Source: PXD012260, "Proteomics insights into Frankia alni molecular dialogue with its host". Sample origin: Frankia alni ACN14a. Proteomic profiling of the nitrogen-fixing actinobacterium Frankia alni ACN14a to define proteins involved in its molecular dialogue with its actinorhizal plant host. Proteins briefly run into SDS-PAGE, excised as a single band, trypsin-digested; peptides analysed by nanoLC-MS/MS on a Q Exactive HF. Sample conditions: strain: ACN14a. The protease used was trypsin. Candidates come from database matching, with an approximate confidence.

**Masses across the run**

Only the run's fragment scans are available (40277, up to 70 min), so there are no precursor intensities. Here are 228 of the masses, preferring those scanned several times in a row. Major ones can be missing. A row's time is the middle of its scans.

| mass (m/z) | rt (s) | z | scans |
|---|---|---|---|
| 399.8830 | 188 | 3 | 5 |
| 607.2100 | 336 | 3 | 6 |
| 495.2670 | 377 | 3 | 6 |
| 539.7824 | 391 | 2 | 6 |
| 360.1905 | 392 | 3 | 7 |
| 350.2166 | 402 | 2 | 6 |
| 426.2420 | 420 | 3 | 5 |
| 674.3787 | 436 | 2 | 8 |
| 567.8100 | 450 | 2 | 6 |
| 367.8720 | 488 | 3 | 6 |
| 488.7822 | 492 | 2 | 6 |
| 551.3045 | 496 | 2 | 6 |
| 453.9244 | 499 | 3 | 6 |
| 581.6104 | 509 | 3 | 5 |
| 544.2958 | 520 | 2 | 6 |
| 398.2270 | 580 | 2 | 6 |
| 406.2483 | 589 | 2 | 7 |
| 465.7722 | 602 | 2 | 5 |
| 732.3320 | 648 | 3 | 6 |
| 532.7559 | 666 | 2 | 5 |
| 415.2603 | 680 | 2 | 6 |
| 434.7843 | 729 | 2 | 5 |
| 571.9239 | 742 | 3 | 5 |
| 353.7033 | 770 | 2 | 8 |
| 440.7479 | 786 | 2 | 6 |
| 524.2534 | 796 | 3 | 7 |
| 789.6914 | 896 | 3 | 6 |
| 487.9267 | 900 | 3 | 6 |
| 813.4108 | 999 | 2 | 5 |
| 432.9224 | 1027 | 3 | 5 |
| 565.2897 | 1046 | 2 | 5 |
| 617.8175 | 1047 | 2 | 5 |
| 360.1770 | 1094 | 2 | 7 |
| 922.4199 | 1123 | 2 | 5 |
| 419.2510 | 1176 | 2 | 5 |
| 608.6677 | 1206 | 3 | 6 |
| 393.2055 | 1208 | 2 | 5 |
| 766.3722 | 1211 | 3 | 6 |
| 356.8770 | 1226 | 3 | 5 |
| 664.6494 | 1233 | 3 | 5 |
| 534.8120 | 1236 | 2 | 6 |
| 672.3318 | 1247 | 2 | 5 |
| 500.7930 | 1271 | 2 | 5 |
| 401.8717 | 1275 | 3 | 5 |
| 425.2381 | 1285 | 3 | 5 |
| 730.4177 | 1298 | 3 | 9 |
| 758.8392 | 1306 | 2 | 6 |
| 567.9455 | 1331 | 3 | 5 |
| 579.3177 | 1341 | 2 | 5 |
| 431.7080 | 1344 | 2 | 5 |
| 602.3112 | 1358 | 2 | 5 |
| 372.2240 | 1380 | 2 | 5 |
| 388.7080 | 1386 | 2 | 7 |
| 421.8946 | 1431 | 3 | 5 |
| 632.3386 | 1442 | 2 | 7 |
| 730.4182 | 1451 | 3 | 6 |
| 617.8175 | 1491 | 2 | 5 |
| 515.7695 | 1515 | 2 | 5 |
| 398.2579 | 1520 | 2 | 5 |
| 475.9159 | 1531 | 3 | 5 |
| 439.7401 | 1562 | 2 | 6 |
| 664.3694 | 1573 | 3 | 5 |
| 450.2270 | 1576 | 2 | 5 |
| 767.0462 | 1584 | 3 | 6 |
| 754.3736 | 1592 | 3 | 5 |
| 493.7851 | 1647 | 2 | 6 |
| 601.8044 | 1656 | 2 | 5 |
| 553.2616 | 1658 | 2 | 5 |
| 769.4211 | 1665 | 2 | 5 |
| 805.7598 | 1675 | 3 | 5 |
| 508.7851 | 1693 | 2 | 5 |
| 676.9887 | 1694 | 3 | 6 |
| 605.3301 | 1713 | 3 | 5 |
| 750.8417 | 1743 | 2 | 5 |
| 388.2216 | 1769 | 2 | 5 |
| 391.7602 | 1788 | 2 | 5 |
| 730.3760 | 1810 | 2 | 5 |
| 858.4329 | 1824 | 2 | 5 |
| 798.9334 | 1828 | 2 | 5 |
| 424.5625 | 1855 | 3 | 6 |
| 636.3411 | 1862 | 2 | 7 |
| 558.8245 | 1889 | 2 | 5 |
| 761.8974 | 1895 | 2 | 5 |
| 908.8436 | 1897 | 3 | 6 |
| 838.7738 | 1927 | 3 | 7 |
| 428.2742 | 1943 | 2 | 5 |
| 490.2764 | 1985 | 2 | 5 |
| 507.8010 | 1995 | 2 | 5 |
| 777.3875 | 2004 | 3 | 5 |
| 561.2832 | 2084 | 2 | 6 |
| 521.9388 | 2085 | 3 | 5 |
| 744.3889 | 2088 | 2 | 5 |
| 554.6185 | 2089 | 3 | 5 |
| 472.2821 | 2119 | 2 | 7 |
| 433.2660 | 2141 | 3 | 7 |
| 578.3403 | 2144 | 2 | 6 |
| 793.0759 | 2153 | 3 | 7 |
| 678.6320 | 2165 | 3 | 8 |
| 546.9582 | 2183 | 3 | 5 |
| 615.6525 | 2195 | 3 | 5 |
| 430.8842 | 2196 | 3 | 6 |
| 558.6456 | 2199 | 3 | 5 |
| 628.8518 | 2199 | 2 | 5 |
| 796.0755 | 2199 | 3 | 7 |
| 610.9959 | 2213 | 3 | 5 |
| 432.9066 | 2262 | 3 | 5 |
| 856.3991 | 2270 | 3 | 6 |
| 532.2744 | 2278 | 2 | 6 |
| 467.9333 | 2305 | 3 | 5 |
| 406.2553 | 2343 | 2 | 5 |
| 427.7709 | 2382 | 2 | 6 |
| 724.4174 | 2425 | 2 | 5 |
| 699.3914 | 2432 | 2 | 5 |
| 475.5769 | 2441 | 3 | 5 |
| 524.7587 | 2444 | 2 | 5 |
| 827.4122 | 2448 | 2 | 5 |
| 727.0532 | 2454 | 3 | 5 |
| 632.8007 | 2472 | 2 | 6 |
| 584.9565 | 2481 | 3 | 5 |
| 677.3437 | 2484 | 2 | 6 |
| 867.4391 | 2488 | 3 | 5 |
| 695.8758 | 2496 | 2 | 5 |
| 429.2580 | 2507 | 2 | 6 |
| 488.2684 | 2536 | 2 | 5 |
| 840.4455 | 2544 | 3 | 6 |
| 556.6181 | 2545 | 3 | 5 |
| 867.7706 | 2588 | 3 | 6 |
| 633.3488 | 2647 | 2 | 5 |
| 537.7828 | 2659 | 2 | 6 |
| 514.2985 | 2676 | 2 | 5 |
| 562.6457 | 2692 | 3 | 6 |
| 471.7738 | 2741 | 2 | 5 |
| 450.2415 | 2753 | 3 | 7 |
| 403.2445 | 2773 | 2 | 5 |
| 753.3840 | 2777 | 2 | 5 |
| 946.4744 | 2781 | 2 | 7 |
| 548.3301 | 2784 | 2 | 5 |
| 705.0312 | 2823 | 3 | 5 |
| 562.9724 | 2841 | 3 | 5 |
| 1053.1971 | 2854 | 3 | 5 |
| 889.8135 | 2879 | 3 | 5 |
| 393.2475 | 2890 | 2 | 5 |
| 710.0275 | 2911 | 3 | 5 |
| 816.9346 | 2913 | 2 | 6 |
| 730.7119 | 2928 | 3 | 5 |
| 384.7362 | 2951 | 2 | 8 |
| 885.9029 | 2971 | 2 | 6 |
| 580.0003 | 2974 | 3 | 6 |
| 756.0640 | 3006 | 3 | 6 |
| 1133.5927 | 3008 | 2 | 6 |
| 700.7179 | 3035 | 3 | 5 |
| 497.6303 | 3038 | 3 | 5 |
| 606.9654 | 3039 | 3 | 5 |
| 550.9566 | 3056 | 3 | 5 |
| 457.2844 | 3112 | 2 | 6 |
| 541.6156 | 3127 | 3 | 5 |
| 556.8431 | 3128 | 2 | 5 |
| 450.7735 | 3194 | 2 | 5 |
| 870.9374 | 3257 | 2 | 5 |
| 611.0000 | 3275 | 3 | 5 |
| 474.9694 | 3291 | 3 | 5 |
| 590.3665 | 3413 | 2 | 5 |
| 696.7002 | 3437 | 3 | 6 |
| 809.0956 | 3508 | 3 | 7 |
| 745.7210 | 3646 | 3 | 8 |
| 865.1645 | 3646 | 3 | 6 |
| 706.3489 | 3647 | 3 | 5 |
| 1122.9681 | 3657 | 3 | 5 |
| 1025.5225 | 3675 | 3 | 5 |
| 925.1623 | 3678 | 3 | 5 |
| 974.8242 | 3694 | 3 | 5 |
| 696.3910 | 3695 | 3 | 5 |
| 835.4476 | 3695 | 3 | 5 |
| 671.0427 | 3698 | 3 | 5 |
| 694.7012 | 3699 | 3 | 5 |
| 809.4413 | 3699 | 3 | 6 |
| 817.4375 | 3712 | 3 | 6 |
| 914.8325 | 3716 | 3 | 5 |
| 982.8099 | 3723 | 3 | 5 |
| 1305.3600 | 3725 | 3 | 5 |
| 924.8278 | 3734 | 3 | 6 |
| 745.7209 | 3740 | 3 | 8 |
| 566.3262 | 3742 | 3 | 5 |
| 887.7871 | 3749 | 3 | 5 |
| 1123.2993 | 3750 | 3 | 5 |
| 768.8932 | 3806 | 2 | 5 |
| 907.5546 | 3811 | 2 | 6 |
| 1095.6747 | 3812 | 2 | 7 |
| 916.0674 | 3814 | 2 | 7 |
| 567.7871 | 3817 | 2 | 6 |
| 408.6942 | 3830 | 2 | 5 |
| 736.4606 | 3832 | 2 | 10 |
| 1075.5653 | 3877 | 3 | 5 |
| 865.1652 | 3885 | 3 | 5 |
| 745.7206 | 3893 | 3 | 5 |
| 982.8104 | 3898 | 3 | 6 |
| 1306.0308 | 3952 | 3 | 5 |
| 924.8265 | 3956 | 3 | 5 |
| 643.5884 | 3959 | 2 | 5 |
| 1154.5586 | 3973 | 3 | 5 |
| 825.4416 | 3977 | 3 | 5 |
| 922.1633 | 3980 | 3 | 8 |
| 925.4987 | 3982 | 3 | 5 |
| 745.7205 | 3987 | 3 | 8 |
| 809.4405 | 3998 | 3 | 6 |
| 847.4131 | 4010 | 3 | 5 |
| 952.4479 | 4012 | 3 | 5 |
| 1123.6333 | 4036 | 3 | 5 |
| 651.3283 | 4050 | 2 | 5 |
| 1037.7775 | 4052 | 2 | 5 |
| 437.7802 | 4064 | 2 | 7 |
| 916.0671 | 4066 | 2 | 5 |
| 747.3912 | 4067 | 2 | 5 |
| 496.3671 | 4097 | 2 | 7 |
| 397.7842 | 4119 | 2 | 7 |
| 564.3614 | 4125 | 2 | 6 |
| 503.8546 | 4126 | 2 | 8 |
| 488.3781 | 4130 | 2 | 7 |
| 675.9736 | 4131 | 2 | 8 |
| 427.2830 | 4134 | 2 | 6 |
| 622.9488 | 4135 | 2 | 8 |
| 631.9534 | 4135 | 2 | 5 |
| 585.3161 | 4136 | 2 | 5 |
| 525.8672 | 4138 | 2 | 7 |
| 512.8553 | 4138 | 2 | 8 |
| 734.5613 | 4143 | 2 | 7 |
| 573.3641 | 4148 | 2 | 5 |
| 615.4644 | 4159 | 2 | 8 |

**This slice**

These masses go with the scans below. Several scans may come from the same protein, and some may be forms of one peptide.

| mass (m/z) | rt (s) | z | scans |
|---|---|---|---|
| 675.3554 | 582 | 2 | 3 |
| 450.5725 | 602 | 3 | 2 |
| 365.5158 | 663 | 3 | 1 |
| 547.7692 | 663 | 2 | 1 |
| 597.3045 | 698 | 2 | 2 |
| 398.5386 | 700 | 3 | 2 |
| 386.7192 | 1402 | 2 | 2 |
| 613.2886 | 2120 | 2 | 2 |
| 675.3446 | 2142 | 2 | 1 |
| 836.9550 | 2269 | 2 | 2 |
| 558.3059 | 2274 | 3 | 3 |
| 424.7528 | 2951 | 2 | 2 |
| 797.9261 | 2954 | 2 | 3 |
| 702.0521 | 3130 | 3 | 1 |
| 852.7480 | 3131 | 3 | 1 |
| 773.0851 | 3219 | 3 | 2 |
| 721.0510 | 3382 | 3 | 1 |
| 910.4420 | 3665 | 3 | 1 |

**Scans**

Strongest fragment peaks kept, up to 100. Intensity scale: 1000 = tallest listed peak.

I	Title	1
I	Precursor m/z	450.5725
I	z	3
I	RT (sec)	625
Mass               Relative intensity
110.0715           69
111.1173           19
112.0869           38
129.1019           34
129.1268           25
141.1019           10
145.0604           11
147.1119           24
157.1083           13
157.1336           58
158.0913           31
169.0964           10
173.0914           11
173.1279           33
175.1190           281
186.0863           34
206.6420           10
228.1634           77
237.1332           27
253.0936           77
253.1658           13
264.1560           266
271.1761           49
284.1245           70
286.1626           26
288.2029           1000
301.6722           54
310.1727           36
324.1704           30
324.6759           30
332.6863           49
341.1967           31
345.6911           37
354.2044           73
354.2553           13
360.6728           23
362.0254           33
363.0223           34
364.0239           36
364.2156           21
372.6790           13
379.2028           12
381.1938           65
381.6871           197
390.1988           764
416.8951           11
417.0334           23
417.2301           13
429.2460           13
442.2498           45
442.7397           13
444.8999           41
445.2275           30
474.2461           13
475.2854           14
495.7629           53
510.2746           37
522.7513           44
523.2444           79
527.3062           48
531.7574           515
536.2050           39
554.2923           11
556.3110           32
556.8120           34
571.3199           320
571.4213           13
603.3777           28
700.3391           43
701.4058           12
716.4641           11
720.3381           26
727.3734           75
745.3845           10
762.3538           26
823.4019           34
What it could be: {"RVRDHDPADIR": "99%"}
Protein: Thioredoxin (FRAAL5903, Q0RDE1)
Identified fragments:
mz,ion
110.0715,Imm-H
112.0869,Imm-R-NH3
141.1019,internal PA-CO
157.1083,y1-H2O+
158.0913,y1-NH3+
169.0964,internal PA
175.1190,y1+
206.6420,b3++
253.0936,internal DH
264.1560,b4++
271.1761,y2-NH3+
284.1245,internal DPA
286.1626,y5++
288.2029,y2+
324.1704,b5-NH3++
332.6863,b5++
381.1938,b6-H2O++
381.6871,b6-NH3++
390.1988,b6++
444.8999,parent-NH3+++
474.2461,b8++
510.2746,b4-NH3+
522.7513,b9-H2O++
523.2444,b9-NH3++
527.3062,b4+
531.7574,b9++
554.2923,y5-NH3+
571.3199,y5+
823.4019,y7+

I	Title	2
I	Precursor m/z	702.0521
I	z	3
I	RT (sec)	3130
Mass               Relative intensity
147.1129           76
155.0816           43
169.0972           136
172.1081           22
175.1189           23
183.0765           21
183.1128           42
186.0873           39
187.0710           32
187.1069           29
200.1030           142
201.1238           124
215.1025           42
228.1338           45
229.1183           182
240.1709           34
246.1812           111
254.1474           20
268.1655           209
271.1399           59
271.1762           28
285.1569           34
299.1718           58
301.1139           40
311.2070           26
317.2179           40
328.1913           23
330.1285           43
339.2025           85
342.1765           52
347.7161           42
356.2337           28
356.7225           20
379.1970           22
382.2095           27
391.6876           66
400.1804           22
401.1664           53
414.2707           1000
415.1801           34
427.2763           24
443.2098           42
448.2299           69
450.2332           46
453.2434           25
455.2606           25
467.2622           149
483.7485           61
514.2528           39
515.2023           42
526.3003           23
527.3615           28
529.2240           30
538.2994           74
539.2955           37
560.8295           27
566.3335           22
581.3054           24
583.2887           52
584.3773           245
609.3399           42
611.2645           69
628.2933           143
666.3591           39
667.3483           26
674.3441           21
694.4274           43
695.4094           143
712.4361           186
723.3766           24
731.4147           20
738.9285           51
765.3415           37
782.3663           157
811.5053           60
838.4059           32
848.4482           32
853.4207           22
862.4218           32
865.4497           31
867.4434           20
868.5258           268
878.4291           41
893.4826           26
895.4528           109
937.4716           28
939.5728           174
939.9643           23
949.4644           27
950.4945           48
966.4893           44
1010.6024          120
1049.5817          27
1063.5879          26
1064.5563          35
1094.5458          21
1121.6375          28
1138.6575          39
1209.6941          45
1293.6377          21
What it could be: {"IDVDANPGLAQAAGVQGIPAVK": "99%"}
Protein: Thioredoxin (FRAAL5903, Q0RDE1)
Identified fragments:
mz,ion
147.1129,y1+
155.0816,internal PG
169.0972,internal PA
172.1081,internal AQ-CO
186.0873,internal AN
187.0710,internal DA
187.1069,internal DV-CO
200.1030,internal AQ
201.1238,a2+
215.1025,internal DV
228.1338,internal VQ
229.1183,b2+
246.1812,y2+
268.1655,internal PGL
271.1399,internal AQA
285.1569,internal GVQ
299.1718,internal QGI
301.1139,internal DAN
317.2179,y3+
330.1285,internal DVD
339.2025,internal PGLA
342.1765,internal AQAA
356.7225,y7++
382.2095,internal NPGL
400.1804,internal VDAN
401.1664,internal DVDA
414.2707,y4+
443.2098,b4+
467.2622,internal PGLAQ
514.2528,b5+
527.3615,y5+
538.2994,internal PGLAQA
584.3773,y6+
611.2645,b6-NH3+
628.2933,b6+
695.4094,y7-NH3+
712.4361,y7+
738.9285,y16++
765.3415,b8-NH3+
782.3663,b8+
811.5053,y8+
868.5258,y9+
878.4291,b9-NH3+
895.4528,b9+
949.4644,b10-NH3+
966.4893,b10+
1010.6024,y11+
1094.5458,b11+
1121.6375,y12-NH3+
1138.6575,y12+
1209.6941,y13+
1293.6377,b14+

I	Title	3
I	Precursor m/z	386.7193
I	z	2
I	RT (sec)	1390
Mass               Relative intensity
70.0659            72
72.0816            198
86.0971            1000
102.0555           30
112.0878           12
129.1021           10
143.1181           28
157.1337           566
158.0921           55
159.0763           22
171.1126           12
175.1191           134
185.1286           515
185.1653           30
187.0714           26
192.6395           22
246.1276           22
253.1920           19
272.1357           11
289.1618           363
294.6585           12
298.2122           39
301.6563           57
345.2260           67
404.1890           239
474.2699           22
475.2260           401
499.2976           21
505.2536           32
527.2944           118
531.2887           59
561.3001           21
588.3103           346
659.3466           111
What it could be: {"LALADGGR": "99%"}
Protein: Thioredoxin (FRAAL5903, Q0RDE1)
Identified fragments:
mz,ion
86.0971,Imm-L/I
112.0878,Imm-R-NH3
157.1337,a2+
158.0921,y1-NH3+
159.0763,internal AD-CO
175.1191,y1+
185.1286,b2+
187.0714,internal AD
272.1357,y3-NH3+
289.1618,y3+
294.6585,y6++
298.2122,b3+
404.1890,y4+
475.2260,y5+
588.3103,y6+
659.3466,y7+
Likely also present: VRGVDVGEAVR (3+, m/z 386.22): y3+ 345.2260, y4+ 474.2699, b5+ 527.2944, y5+ 531.2887

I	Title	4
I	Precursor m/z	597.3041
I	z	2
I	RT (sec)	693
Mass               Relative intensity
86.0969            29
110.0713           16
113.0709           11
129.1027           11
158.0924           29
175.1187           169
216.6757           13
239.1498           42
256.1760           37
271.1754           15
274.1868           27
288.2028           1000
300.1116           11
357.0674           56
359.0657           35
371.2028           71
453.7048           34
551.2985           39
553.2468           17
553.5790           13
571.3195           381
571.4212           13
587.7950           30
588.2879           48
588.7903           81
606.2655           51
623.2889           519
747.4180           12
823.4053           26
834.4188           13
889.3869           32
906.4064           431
Relative to scan 1, this peptide measures about 156.10 Da lighter. The peaks in common include scan 1's y1+, y2+, y5+ and y7+. Shifted by that mass, divided by the ion's charge: scan 1's b4+ to 371.2028 (b3+ here), b9++ to 453.7048 (b8++ here).
What it could be: {"VRDHDPADIR": "99%"}
Protein: Thioredoxin (FRAAL5903, Q0RDE1)
Identified fragments:
mz,ion
86.0969,Imm-L/I
110.0713,Imm-H
158.0924,y1-NH3+
175.1187,y1+
239.1498,b2-NH3+
256.1760,b2+
271.1754,y2-NH3+
288.2028,y2+
371.2028,b3+
453.7048,b8++
571.3195,y5+
588.7903,parent-NH3++
606.2655,b5-NH3+
623.2889,b5+
823.4053,y7+
889.3869,b8-NH3+
906.4064,b8+

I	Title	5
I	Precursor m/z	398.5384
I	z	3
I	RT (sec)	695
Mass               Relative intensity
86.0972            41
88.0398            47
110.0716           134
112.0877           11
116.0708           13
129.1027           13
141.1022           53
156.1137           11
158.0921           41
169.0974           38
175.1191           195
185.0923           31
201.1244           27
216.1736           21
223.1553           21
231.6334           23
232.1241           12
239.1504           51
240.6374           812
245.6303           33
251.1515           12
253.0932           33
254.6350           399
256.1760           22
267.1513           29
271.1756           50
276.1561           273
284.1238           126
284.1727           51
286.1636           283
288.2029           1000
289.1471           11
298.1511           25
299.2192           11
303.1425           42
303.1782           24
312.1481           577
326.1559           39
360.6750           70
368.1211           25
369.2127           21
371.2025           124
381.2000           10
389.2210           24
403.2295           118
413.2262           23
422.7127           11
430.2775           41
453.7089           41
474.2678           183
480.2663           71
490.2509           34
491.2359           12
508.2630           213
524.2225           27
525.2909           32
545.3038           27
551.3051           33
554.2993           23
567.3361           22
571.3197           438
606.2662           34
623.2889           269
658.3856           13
Same neutral mass as scan 4, at another charge and at about the same time. Recurring here: that scan's b2+, b3+, b5+, b8++, y1+, y2+ and y5+.
What it could be: {"VRDHDPADIR": "99%"}
Protein: Thioredoxin (FRAAL5903, Q0RDE1)
Identified fragments:
mz,ion
86.0972,Imm-L/I
88.0398,Imm-D
110.0716,Imm-H
112.0877,Imm-R-NH3
141.1022,internal PA-CO
158.0921,y1-NH3+
169.0974,internal PA
175.1191,y1+
239.1504,b2-NH3+
245.6303,b4-H2O++
253.0932,internal DH
254.6350,b4++
256.1760,b2+
271.1756,y2-NH3+
284.1238,internal DPA
286.1636,y5++
288.2029,y2+
303.1425,b5-H2O++
312.1481,b5++
360.6750,b6++
368.1211,internal DHD
371.2025,b3+
403.2295,y3+
453.7089,b8++
474.2678,y4+
480.2663,a4+
490.2509,b4-H2O+
491.2359,b4-NH3+
508.2630,b4+
524.2225,internal RDHD
571.3197,y5+
606.2662,b5-NH3+
623.2889,b5+

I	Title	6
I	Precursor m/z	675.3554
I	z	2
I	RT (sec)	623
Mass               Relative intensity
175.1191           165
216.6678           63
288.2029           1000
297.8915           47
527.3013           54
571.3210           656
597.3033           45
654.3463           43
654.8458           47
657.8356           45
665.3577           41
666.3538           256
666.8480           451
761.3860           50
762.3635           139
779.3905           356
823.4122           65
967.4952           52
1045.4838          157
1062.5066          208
Same neutral mass as scan 1, in a different charge state and at about the same time. Shared peaks include scan 1's b4+, y1+, y2+, y5+ and y7+.
What it could be: {"RVRDHDPADIR": "99%"}
Protein: Thioredoxin (FRAAL5903, Q0RDE1)
Identified fragments:
mz,ion
175.1191,y1+
288.2029,y2+
527.3013,b4+
571.3210,y5+
597.3033,y10++
666.3538,parent-H2O++
666.8480,parent-NH3++
761.3860,b6-H2O+
762.3635,b6-NH3+
779.3905,b6+
823.4122,y7+
1045.4838,b9-NH3+
1062.5066,b9+

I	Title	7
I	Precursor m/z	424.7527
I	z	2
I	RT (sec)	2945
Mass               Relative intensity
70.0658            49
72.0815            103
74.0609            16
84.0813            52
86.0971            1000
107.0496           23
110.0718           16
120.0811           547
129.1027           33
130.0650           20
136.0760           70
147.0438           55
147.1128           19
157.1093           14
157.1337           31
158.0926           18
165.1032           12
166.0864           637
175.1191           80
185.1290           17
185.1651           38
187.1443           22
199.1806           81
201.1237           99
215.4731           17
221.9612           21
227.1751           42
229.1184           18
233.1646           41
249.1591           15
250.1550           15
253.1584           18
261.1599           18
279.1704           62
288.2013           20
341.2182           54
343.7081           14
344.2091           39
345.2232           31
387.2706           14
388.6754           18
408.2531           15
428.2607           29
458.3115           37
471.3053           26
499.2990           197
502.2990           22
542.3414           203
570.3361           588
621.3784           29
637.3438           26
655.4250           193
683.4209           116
What it could be: {"RSLAAALF": "98%"}
Protein: Thioredoxin (FRAAL5903, Q0RDE1)
Identified fragments:
mz,ion
86.0971,Imm-L/I
120.0811,Imm-F
157.1337,internal LA-CO
166.0864,y1+
185.1290,internal LA
201.1237,internal SL
250.1550,b5++
261.1599,y2-H2O+
279.1704,y2+
428.2607,b4+
471.3053,a5+
499.2990,b5+
542.3414,a6+
570.3361,b6+
655.4250,a7+
683.4209,b7+

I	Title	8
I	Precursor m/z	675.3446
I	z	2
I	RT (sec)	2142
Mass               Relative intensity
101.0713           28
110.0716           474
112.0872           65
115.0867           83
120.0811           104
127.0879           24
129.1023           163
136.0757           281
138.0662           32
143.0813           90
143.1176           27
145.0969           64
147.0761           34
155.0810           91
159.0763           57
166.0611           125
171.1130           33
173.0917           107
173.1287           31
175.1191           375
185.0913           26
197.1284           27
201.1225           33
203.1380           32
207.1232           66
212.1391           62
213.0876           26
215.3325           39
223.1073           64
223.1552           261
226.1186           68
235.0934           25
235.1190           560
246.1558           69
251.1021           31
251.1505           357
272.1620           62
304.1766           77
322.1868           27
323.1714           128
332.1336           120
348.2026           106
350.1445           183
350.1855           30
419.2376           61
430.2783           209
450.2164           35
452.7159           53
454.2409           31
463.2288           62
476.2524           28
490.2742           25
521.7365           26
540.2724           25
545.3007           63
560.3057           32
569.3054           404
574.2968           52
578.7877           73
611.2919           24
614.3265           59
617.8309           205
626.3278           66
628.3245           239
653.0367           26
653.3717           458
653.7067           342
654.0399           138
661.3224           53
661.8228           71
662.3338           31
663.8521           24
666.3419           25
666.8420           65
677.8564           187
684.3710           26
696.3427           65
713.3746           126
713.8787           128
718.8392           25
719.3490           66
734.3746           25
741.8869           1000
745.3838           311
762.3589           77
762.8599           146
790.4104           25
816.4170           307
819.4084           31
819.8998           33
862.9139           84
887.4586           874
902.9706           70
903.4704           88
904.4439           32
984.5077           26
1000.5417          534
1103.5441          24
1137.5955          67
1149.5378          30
What it could be: {"DPHLAAAEDALAR": "99%"}
Protein: Thioredoxin (FRAAL5903, Q0RDE1)
Identified fragments:
mz,ion
110.0716,Imm-H
112.0872,Imm-R-NH3
175.1191,y1+
185.0913,a2+
213.0876,b2+
246.1558,y2+
322.1868,internal HLA
332.1336,b3-H2O+
348.2026,internal PHL
350.1445,b3+
419.2376,internal PHLA
430.2783,y4+
463.2288,b4+
490.2742,internal PHLAA
545.3007,y5+
560.3057,y11-H2O++
569.3054,y11++
617.8309,y12++
666.3419,parent-H2O++
745.3838,y7+
816.4170,y8+
887.4586,y9+
1000.5417,y10+
1137.5955,y11+

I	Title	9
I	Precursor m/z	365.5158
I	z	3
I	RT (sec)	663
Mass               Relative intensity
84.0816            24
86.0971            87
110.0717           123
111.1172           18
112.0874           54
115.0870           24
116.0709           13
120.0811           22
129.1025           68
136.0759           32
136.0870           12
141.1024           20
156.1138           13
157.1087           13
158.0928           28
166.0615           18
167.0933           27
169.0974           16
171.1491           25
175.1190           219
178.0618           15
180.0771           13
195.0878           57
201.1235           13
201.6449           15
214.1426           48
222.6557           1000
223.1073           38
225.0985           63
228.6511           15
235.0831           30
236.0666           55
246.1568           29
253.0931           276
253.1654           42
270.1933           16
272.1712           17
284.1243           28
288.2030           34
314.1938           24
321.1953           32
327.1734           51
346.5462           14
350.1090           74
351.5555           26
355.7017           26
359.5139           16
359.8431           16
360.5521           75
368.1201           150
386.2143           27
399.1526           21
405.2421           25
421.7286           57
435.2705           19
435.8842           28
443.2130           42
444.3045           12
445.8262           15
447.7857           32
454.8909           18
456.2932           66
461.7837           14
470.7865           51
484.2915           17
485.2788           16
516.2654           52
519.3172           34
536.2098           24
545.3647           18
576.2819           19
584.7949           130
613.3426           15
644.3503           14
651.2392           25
What it could be: {"DHDPADIRR": "99%"}
Protein: Thioredoxin (FRAAL5903, Q0RDE1)
Identified fragments:
mz,ion
86.0971,Imm-L/I
110.0717,Imm-H
112.0874,Imm-R-NH3
141.1024,internal PA-CO
157.1087,y1-H2O+
158.0928,y1-NH3+
169.0974,internal PA
175.1190,y1+
214.1426,y3-NH3++
222.6557,y3++
225.0985,a2+
235.0831,b2-H2O+
253.0931,b2+
270.1933,internal IR
284.1243,internal DPA
314.1938,y2-NH3+
327.1734,y8+++
350.1090,b3-H2O+
355.7017,y6-NH3++
359.5139,parent-H2O+++
359.8431,parent-NH3+++
368.1201,b3+
399.1526,internal DPAD
421.7286,y7++
444.3045,y3+
536.2098,b5+
613.3426,y5-NH3+
651.2392,b6+

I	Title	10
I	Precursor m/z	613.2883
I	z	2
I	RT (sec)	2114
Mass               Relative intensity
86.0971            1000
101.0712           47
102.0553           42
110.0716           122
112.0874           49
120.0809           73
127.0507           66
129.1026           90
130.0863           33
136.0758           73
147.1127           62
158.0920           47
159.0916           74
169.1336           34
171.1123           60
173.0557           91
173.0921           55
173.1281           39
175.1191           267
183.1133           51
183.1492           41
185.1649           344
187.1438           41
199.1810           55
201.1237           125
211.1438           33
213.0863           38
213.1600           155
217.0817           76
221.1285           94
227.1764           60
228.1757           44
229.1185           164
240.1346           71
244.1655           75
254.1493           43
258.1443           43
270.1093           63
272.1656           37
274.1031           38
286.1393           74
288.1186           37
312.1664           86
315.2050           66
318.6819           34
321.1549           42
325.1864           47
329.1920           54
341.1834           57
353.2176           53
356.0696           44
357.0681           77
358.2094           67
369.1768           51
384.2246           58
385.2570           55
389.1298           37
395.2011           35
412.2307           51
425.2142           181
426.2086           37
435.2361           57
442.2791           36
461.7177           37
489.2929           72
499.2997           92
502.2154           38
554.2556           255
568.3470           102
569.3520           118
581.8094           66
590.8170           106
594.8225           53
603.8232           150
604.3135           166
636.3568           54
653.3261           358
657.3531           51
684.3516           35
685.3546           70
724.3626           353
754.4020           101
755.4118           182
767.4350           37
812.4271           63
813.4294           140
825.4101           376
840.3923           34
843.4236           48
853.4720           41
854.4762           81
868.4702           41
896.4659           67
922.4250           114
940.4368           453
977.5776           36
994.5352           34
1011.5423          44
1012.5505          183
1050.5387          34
What it could be: {"GDIDTAVESYR": "99%"}
Protein: Thioredoxin (FRAAL5903, Q0RDE1)
Identified fragments:
mz,ion
86.0971,Imm-L/I
102.0553,Imm-E
112.0874,Imm-R-NH3
136.0758,Imm-Y
158.0920,y1-NH3+
173.0557,b2+
175.1191,y1+
258.1443,a3+
270.1093,internal DTA-H2O
286.1393,b3+
288.1186,internal DTA
321.1549,y2-NH3+
425.2142,y3+
461.7177,y8-H2O++
502.2154,b5+
554.2556,y4+
653.3261,y5+
724.3626,y6+
825.4101,y7+
922.4250,y8-H2O+
940.4368,y8+
Likely also present: VLGTVGEPINPK (2+, m/z 612.35): y1+ 147.1127, b2+ 213.1600, y2+ 244.1655, y3+ 358.2094, y5+ 568.3470, y8+ 853.4720, y10+ 1011.5423

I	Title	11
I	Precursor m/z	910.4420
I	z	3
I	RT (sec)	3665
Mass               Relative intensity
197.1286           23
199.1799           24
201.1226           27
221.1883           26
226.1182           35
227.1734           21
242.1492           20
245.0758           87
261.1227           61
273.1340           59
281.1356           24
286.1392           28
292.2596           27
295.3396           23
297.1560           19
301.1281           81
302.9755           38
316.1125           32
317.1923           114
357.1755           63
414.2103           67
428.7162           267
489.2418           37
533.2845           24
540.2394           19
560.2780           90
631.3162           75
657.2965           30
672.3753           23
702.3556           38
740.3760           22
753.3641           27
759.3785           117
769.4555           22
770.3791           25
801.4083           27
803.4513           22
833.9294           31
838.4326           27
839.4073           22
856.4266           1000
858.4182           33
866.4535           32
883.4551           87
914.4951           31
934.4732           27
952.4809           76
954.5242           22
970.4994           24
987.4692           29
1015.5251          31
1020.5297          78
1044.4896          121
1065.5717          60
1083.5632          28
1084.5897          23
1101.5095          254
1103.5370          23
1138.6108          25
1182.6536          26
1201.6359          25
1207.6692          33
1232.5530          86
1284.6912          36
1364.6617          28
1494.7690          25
What it could be: {"NWLDQLLSLVDEAMGGMPGAAAGDAAR": "99%"}
Protein: Thioredoxin (FRAAL5903, Q0RDE1)
Identified fragments:
mz,ion
199.1799,internal LL-CO
201.1226,internal LS
226.1182,internal PGA
227.1734,internal LL
242.1492,internal QL
245.0758,internal DE
273.1340,a2+
297.1560,internal PGAA
301.1281,b2+
316.1125,internal DEA
317.1923,y3+
357.1755,internal LDQ
414.2103,b3+
428.7162,y10++
489.2418,y5+
560.2780,y6+
631.3162,y7+
657.2965,b5+
702.3556,y8+
753.3641,b6-NH3+
759.3785,y9+
770.3791,b6+
839.4073,y10-NH3+
856.4266,y10+
866.4535,b7-NH3+
883.4551,b7+
952.4809,b8-H2O+
970.4994,b8+
987.4692,y11+
1044.4896,y12+
1065.5717,b9-H2O+
1101.5095,y13+
1182.6536,b10+
1232.5530,y14+

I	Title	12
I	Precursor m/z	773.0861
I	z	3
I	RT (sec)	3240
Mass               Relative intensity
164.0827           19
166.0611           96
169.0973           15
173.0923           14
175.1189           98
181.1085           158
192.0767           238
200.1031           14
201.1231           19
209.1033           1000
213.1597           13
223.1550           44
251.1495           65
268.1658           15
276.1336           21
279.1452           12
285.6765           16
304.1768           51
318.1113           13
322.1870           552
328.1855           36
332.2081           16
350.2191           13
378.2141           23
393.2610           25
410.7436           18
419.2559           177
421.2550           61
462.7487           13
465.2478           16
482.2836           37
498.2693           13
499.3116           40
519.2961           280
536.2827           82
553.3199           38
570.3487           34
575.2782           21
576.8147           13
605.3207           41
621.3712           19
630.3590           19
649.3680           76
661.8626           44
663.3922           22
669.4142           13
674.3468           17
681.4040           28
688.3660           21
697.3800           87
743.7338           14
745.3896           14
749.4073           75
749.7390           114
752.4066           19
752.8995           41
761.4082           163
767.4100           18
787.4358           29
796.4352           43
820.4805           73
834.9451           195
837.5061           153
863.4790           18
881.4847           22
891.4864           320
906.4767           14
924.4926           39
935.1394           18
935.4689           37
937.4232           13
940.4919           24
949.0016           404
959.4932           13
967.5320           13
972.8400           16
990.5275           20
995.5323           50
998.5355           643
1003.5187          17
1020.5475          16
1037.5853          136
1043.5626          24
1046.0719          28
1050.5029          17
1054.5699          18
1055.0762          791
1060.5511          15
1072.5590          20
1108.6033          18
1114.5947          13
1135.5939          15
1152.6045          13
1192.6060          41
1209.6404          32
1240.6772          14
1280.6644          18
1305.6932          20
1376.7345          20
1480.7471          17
What it could be: {"AHLVDLFQALGDAEPAVAPARR": "99%"}
Protein: Thioredoxin (FRAAL5903, Q0RDE1)
Identified fragments:
mz,ion
169.0973,internal PA
175.1189,y1+
181.1085,a2+
200.1031,internal QA
209.1033,b2+
213.1597,internal LV
223.1550,internal HL-CO
251.1495,internal HL
268.1658,internal PAV
276.1336,internal FQ
285.6765,y5++
304.1768,b3-H2O+
322.1870,b3+
328.1855,internal LVD
350.2191,internal HLV
393.2610,a4+
410.7436,y8-NH3++
419.2559,y8++
421.2550,b4+
462.7487,b8++
465.2478,internal HLVD
482.2836,y4-NH3+
498.2693,b9++
499.3116,y4+
519.2961,y10++
536.2827,b5+
553.3199,y5-NH3+
570.3487,y5+
576.8147,y11++
605.3207,y12++
621.3712,a6+
649.3680,b6+
661.8626,y13++
669.4142,y6+
697.3800,y14++
749.4073,y21+++
749.7390,y21+++ M+1
752.4066,y15-H2O++
752.8995,y15-NH3++
761.4082,y15++
767.4100,parent-NH3+++
796.4352,b7+
820.4805,y8-NH3+
834.9451,y16++
837.5061,y8+
891.4864,y17++
906.4767,b8-H2O+
924.4926,b8+
940.4919,y18-NH3++
949.0016,y18++
967.5320,a9+
995.5323,b9+
998.5355,y19++
1037.5853,y10+
1046.0719,y20-H2O++
1055.0762,y20++
1114.5947,y21-H2O++
1135.5939,y11-NH3+
1152.6045,y11+
1192.6060,y12-NH3+
1209.6404,y12+
1280.6644,b12+
1305.6932,y13-NH3+
1376.7345,y14-NH3+
1480.7471,b14+

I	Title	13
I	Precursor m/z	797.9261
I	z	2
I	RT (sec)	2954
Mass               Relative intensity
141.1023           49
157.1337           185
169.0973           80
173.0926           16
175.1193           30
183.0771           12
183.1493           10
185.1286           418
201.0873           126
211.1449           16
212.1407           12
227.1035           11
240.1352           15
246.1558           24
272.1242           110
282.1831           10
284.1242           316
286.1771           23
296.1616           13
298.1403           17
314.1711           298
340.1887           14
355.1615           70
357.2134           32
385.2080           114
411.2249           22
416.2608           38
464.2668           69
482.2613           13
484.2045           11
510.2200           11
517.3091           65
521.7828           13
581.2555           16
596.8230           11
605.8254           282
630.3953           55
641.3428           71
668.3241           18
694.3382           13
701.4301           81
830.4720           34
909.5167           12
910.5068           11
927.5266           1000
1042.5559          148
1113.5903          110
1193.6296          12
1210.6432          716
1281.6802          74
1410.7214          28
What it could be: {"LAEAPADPEALTGLAR": "99%"}
Protein: Thioredoxin (FRAAL5903, Q0RDE1)
Identified fragments:
mz,ion
141.1023,internal AP-CO
157.1337,a2+
169.0973,internal AP
173.0926,internal AE-CO
175.1193,y1+
183.0771,internal AE-H2O
185.1286,b2+
201.0873,internal AE
227.1035,internal PE
240.1352,internal APA
246.1558,y2+
272.1242,internal AEA
284.1242,internal PAD
286.1771,a3+
296.1616,b3-H2O+
298.1403,internal EAP
314.1711,b3+
355.1615,internal APAD
357.2134,a4+
385.2080,b4+
411.2249,internal PEAL
416.2608,y4+
464.2668,y9++
482.2613,b5+
510.2200,internal PADPE
517.3091,y5+
521.7828,y10++
581.2555,internal PADPEA
596.8230,y12-H2O++
605.8254,y12++
630.3953,y6+
641.3428,y13++
668.3241,b7+
701.4301,y7+
830.4720,y8+
909.5167,y9-H2O+
910.5068,y9-NH3+
927.5266,y9+
1042.5559,y10+
1113.5903,y11+
1210.6432,y12+
1281.6802,y13+
1410.7214,y14+

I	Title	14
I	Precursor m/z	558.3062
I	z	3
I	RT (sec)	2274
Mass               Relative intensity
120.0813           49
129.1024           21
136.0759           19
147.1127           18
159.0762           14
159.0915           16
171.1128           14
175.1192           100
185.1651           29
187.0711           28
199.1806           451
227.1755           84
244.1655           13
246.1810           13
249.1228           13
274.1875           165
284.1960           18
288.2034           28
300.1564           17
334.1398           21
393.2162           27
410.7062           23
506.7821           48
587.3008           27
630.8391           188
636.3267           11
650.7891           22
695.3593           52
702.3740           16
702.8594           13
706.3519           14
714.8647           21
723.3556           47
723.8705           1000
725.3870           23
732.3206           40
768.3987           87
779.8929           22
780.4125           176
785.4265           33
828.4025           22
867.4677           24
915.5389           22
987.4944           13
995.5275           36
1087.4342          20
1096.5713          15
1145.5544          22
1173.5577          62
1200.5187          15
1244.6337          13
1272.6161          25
What it could be: {"IIGEFTGAVPEREVR": "98%"}
Protein: Thioredoxin (FRAAL5903, Q0RDE1)
Identified fragments:
mz,ion
120.0813,Imm-F
159.0762,internal TG
171.1128,internal IG
175.1192,y1+
187.0711,internal GE
199.1806,a2+
227.1755,b2+
249.1228,internal FT
274.1875,y2+
284.1960,b3+
300.1564,internal IGE
334.1398,internal GEF
393.2162,y6++
506.7821,y9++
630.8391,y11++
695.3593,y12++
714.8647,y13-H2O++
723.8705,y13++
768.3987,y6-NH3+
780.4125,y14++
785.4265,y6+
867.4677,y7-NH3+
995.5275,y9-NH3+
1096.5713,b11-H2O+

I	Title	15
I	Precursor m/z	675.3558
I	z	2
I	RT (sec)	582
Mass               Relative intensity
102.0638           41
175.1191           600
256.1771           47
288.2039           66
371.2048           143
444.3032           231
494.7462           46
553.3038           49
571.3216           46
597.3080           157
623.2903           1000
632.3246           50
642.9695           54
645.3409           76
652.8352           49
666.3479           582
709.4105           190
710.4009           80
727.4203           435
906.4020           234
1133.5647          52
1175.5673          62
Compared with scan 4, the neutral mass is about 156.10 Da heavier. Recurring here: that scan's b2+, b3+, b5+, b8+ and y1+. Shifted by that mass: scan 4's y2+ to 444.3032 (y3+ here), y5+ to 727.4203 (y6+ here).
What it could be: {"VRDHDPADIRR": "99%"}
Protein: Thioredoxin (FRAAL5903, Q0RDE1)
Identified fragments:
mz,ion
175.1191,y1+
256.1771,b2+
371.2048,b3+
444.3032,y3+
623.2903,b5+
666.3479,parent-H2O++
709.4105,y6-H2O+
710.4009,y6-NH3+
727.4203,y6+
906.4020,b8+

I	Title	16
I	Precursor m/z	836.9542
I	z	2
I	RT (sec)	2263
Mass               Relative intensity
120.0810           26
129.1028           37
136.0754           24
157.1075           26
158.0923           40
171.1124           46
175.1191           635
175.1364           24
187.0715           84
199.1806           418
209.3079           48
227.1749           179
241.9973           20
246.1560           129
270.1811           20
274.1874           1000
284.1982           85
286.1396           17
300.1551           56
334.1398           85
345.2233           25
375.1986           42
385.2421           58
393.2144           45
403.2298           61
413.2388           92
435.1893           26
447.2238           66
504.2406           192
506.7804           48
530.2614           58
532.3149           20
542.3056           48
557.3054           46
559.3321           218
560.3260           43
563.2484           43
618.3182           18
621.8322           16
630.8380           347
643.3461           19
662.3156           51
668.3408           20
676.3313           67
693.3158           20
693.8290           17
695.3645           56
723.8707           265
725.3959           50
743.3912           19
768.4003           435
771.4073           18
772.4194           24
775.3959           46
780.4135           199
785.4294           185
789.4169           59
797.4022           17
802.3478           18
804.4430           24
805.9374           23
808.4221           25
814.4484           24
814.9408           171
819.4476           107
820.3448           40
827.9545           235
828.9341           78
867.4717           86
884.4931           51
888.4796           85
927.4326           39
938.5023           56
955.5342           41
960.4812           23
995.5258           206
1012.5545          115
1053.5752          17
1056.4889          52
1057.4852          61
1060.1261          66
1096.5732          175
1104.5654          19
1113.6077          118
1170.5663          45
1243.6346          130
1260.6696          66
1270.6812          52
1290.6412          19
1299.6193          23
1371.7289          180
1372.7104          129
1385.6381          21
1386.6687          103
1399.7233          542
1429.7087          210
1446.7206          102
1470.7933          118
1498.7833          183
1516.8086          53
Same neutral mass as scan 14, in a different charge state and at about the same time. The peaks in common include scan 14's y1+, y2+, y6+, y9++, y11++, y12++, y13++ and y14++.
What it could be: {"IIGEFTGAVPEREVR": "99%"}
Protein: Thioredoxin (FRAAL5903, Q0RDE1)
Identified fragments:
mz,ion
120.0810,Imm-F
157.1075,y1-H2O+
158.0923,y1-NH3+
171.1124,internal IG
175.1191,y1+
187.0715,internal GE
199.1806,a2+
227.1749,b2+
274.1874,y2+
284.1982,b3+
300.1551,internal IGE
334.1398,internal GEF
385.2421,a4+
403.2298,y3+
413.2388,b4+
435.1893,internal GEFT
447.2238,internal IGEF
506.7804,y9++
557.3054,y10++
559.3321,y4+
621.8322,y11-H2O++
630.8380,y11++
643.3461,b6-H2O+
695.3645,y12++
723.8707,y13++
768.4003,y6-NH3+
771.4073,b8-H2O+
780.4135,y14++
785.4294,y6+
789.4169,b8+
827.9545,parent-H2O++
867.4717,y7-NH3+
884.4931,y7+
888.4796,b9+
938.5023,y8-NH3+
955.5342,y8+
995.5258,y9-NH3+
1012.5545,y9+
1096.5732,b11-H2O+
1113.6077,y10+
1243.6346,y11-NH3+
1260.6696,y11+
1270.6812,b12+
1371.7289,a13+
1399.7233,b13+
1429.7087,y13-NH3+
1470.7933,a14+
1498.7833,b14+

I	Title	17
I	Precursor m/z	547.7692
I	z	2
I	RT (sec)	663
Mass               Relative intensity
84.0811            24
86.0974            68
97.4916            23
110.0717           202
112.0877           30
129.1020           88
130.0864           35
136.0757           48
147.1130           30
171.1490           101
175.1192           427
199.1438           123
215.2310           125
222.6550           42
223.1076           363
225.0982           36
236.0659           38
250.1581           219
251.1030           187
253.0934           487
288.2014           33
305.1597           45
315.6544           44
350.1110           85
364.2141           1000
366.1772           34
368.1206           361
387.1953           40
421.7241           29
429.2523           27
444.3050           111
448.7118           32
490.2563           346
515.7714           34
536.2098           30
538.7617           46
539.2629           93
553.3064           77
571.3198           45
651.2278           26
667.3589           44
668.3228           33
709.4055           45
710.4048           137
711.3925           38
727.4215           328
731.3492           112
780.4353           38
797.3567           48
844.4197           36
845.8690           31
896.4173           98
The same neutral mass as scan 9, at another charge and at about the same time. The peaks in common include scan 9's b2+, b3+, b5+, y1+, y3+ and y7++.
What it could be: {"DHDPADIRR": "98%"}
Protein: Thioredoxin (FRAAL5903, Q0RDE1)
Identified fragments:
mz,ion
86.0974,Imm-L/I
110.0717,Imm-H
112.0877,Imm-R-NH3
175.1192,y1+
225.0982,a2+
253.0934,b2+
350.1110,b3-H2O+
364.2141,y6++
368.1206,b3+
421.7241,y7++
444.3050,y3+
490.2563,y8++
536.2098,b5+
538.7617,parent-H2O++
539.2629,parent-NH3++
553.3064,internal PADIR
709.4055,y6-H2O+
727.4215,y6+

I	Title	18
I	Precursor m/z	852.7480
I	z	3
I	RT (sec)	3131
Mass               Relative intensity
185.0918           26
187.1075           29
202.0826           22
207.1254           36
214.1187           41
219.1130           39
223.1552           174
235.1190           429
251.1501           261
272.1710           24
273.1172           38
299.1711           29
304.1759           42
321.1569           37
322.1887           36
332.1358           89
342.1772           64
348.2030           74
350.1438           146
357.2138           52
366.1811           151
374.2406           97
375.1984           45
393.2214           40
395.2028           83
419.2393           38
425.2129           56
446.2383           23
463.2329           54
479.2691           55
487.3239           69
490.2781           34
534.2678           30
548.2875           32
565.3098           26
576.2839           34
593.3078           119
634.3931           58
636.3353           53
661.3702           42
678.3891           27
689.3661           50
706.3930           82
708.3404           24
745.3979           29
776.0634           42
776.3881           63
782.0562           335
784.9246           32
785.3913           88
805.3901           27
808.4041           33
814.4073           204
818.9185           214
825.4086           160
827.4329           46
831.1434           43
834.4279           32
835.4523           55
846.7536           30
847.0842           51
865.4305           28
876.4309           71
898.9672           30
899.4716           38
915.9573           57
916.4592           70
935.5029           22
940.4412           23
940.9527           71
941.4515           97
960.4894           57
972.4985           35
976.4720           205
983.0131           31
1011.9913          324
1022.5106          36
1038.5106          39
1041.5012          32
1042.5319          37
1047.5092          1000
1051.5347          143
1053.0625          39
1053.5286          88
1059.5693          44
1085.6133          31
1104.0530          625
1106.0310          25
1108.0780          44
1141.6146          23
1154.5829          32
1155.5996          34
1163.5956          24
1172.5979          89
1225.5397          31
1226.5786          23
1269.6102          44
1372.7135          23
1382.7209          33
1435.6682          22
Relative to scan 8, the neutral mass is about 1206.55 Da heavier. The peaks in common include scan 8's b3+ and b4+. Moved by the same mass, divided by the ion's charge: that scan's y11++ to 1172.5979 (y22++ here).
What it could be: {"DPHLAAAEDALARGDIDTAVESYR": "99%"}
Protein: Thioredoxin (FRAAL5903, Q0RDE1)
Identified fragments:
mz,ion
185.0918,a2+
207.1254,internal PH-CO
214.1187,internal AAA
223.1552,internal HL-CO
235.1190,internal PH
251.1501,internal HL
321.1569,y2-NH3+
322.1887,internal HLA
332.1358,b3-H2O+
348.2030,internal PHL
350.1438,b3+
419.2393,internal PHLA
425.2129,y3+
463.2329,b4+
490.2781,internal PHLAA
534.2678,b5+
782.0562,y22+++
805.3901,b8+
814.4073,y23+++
818.9185,y15++
825.4086,y7+
846.7536,parent-H2O+++
847.0842,parent-NH3+++
876.4309,y16++
940.4412,y8+
940.9527,y17++
941.4515,y17++ M+1
976.4720,y18++
1011.9913,y19++
1038.5106,y20-H2O++
1047.5092,y20++
1053.5286,y9+
1104.0530,y21++
1172.5979,y22++
1435.6682,y13-NH3+

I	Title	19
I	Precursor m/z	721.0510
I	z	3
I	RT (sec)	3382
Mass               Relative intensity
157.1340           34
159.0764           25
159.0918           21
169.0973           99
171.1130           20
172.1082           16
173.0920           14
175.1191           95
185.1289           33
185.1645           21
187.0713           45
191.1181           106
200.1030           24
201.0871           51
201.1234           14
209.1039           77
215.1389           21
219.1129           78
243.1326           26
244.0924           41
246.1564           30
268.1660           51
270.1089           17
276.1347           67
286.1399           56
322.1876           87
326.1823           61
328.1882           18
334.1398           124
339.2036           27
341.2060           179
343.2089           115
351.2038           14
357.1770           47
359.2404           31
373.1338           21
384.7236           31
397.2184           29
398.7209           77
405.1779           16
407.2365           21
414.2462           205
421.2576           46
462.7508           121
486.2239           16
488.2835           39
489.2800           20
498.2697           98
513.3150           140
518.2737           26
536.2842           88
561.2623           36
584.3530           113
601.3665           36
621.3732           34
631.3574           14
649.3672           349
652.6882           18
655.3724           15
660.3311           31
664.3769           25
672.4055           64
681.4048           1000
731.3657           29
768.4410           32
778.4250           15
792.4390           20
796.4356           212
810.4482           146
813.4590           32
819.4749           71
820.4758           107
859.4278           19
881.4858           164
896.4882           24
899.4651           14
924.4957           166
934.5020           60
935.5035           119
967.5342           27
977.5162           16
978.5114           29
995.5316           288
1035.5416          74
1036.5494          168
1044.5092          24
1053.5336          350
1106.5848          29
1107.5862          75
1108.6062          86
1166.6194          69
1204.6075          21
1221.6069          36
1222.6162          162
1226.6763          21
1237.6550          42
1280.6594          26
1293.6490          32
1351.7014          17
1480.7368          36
Compared with scan 12, the neutral mass is about 156.11 Da lighter. Recurring here: that scan's b7+, b8+, b8++, b9+, b9++, b12+, b14+ and y1+. Moved by the same mass, divided by the ion's charge: scan 12's y4+ to 343.2089 (y3+ here), y5+ to 414.2462 (y4+ here), y6+ to 513.3150 (y5+ here), y8+ to 681.4048 (y7+ here), y8++ to 341.2060 (y7++ here).
What it could be: {"AHLVDLFQALGDAEPAVAPAR": "99%"}
Protein: Thioredoxin (FRAAL5903, Q0RDE1)
Identified fragments:
mz,ion
157.1340,internal AL-CO
159.0764,internal DA-CO
169.0973,internal PA
171.1130,internal LG
172.1082,y3++
173.0920,internal AE-CO
175.1191,y1+
185.1289,internal AL
187.0713,internal DA
200.1030,internal QA
201.0871,internal AE
209.1039,b2+
244.0924,internal GDA
246.1564,y2+
268.1660,internal PAV
276.1347,internal FQ
286.1399,internal LGD
322.1876,b3+
326.1823,y3-NH3+
328.1882,internal LVD
339.2036,internal PAVA
341.2060,y7++
343.2089,y3+
357.1770,internal ALGD
373.1338,internal GDAE
397.2184,y4-NH3+
398.7209,b7++
414.2462,y4+
421.2576,b4+
462.7508,b8++
498.2697,b9++
513.3150,y5+
518.2737,b5-H2O+
536.2842,b5+
584.3530,y6+
621.3732,a6+
631.3574,b6-H2O+
649.3672,b6+
664.3769,y7-NH3+
681.4048,y7+
768.4410,a7+
778.4250,b7-H2O+
792.4390,y8-H2O+
796.4356,b7+
810.4482,y8+
881.4858,y9+
924.4957,b8+
967.5342,a9+
977.5162,b9-H2O+
978.5114,b9-NH3+
995.5316,b9+
1036.5494,y20-H2O++
1053.5336,y11+
1108.6062,b10+
1166.6194,y12+
1237.6550,y13+
1280.6594,b12+
1351.7014,b13+
1480.7368,b14+

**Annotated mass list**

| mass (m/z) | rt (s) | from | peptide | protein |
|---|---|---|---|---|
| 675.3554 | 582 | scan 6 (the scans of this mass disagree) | RVRDHDPADIR | Thioredoxin (Q0RDE1) |
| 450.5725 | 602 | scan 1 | RVRDHDPADIR | Thioredoxin (Q0RDE1) |
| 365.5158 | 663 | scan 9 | DHDPADIRR | Thioredoxin (Q0RDE1) |
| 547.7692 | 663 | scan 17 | DHDPADIRR | Thioredoxin (Q0RDE1) |
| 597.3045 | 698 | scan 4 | VRDHDPADIR | Thioredoxin (Q0RDE1) |
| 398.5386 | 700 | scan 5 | VRDHDPADIR | Thioredoxin (Q0RDE1) |
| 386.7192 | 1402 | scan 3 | LALADGGR | Thioredoxin (Q0RDE1) |
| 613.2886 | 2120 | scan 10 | GDIDTAVESYR | Thioredoxin (Q0RDE1) |
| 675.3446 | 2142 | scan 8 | DPHLAAAEDALAR | Thioredoxin (Q0RDE1) |
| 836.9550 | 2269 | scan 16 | IIGEFTGAVPEREVR | Thioredoxin (Q0RDE1) |
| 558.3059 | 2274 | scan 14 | IIGEFTGAVPEREVR | Thioredoxin (Q0RDE1) |
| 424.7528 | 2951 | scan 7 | RSLAAALF | Thioredoxin (Q0RDE1) |
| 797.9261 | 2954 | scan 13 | LAEAPADPEALTGLAR | Thioredoxin (Q0RDE1) |
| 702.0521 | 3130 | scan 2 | IDVDANPGLAQAAGVQGIPAVK | Thioredoxin (Q0RDE1) |
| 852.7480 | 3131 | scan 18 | DPHLAAAEDALARGDIDTAVESYR | Thioredoxin (Q0RDE1) |
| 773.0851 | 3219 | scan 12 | AHLVDLFQALGDAEPAVAPARR | Thioredoxin (Q0RDE1) |
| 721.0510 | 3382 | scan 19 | AHLVDLFQALGDAEPAVAPAR | Thioredoxin (Q0RDE1) |
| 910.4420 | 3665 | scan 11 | NWLDQLLSLVDEAMGGMPGAAAGDAAR | Thioredoxin (Q0RDE1) |

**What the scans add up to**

- Scans 1, 2, 3, 4, 5, 6, 7, 8, 9, 10, 11, 12, 13, 14, 15, 16, 17, 18 and 19: 15 peptides of Thioredoxin (FRAAL5903, Q0RDE1). These scans cover residues 60-67, 73-94, 101-166, 169-184, 190-201 and 250-278 of its 278 residues.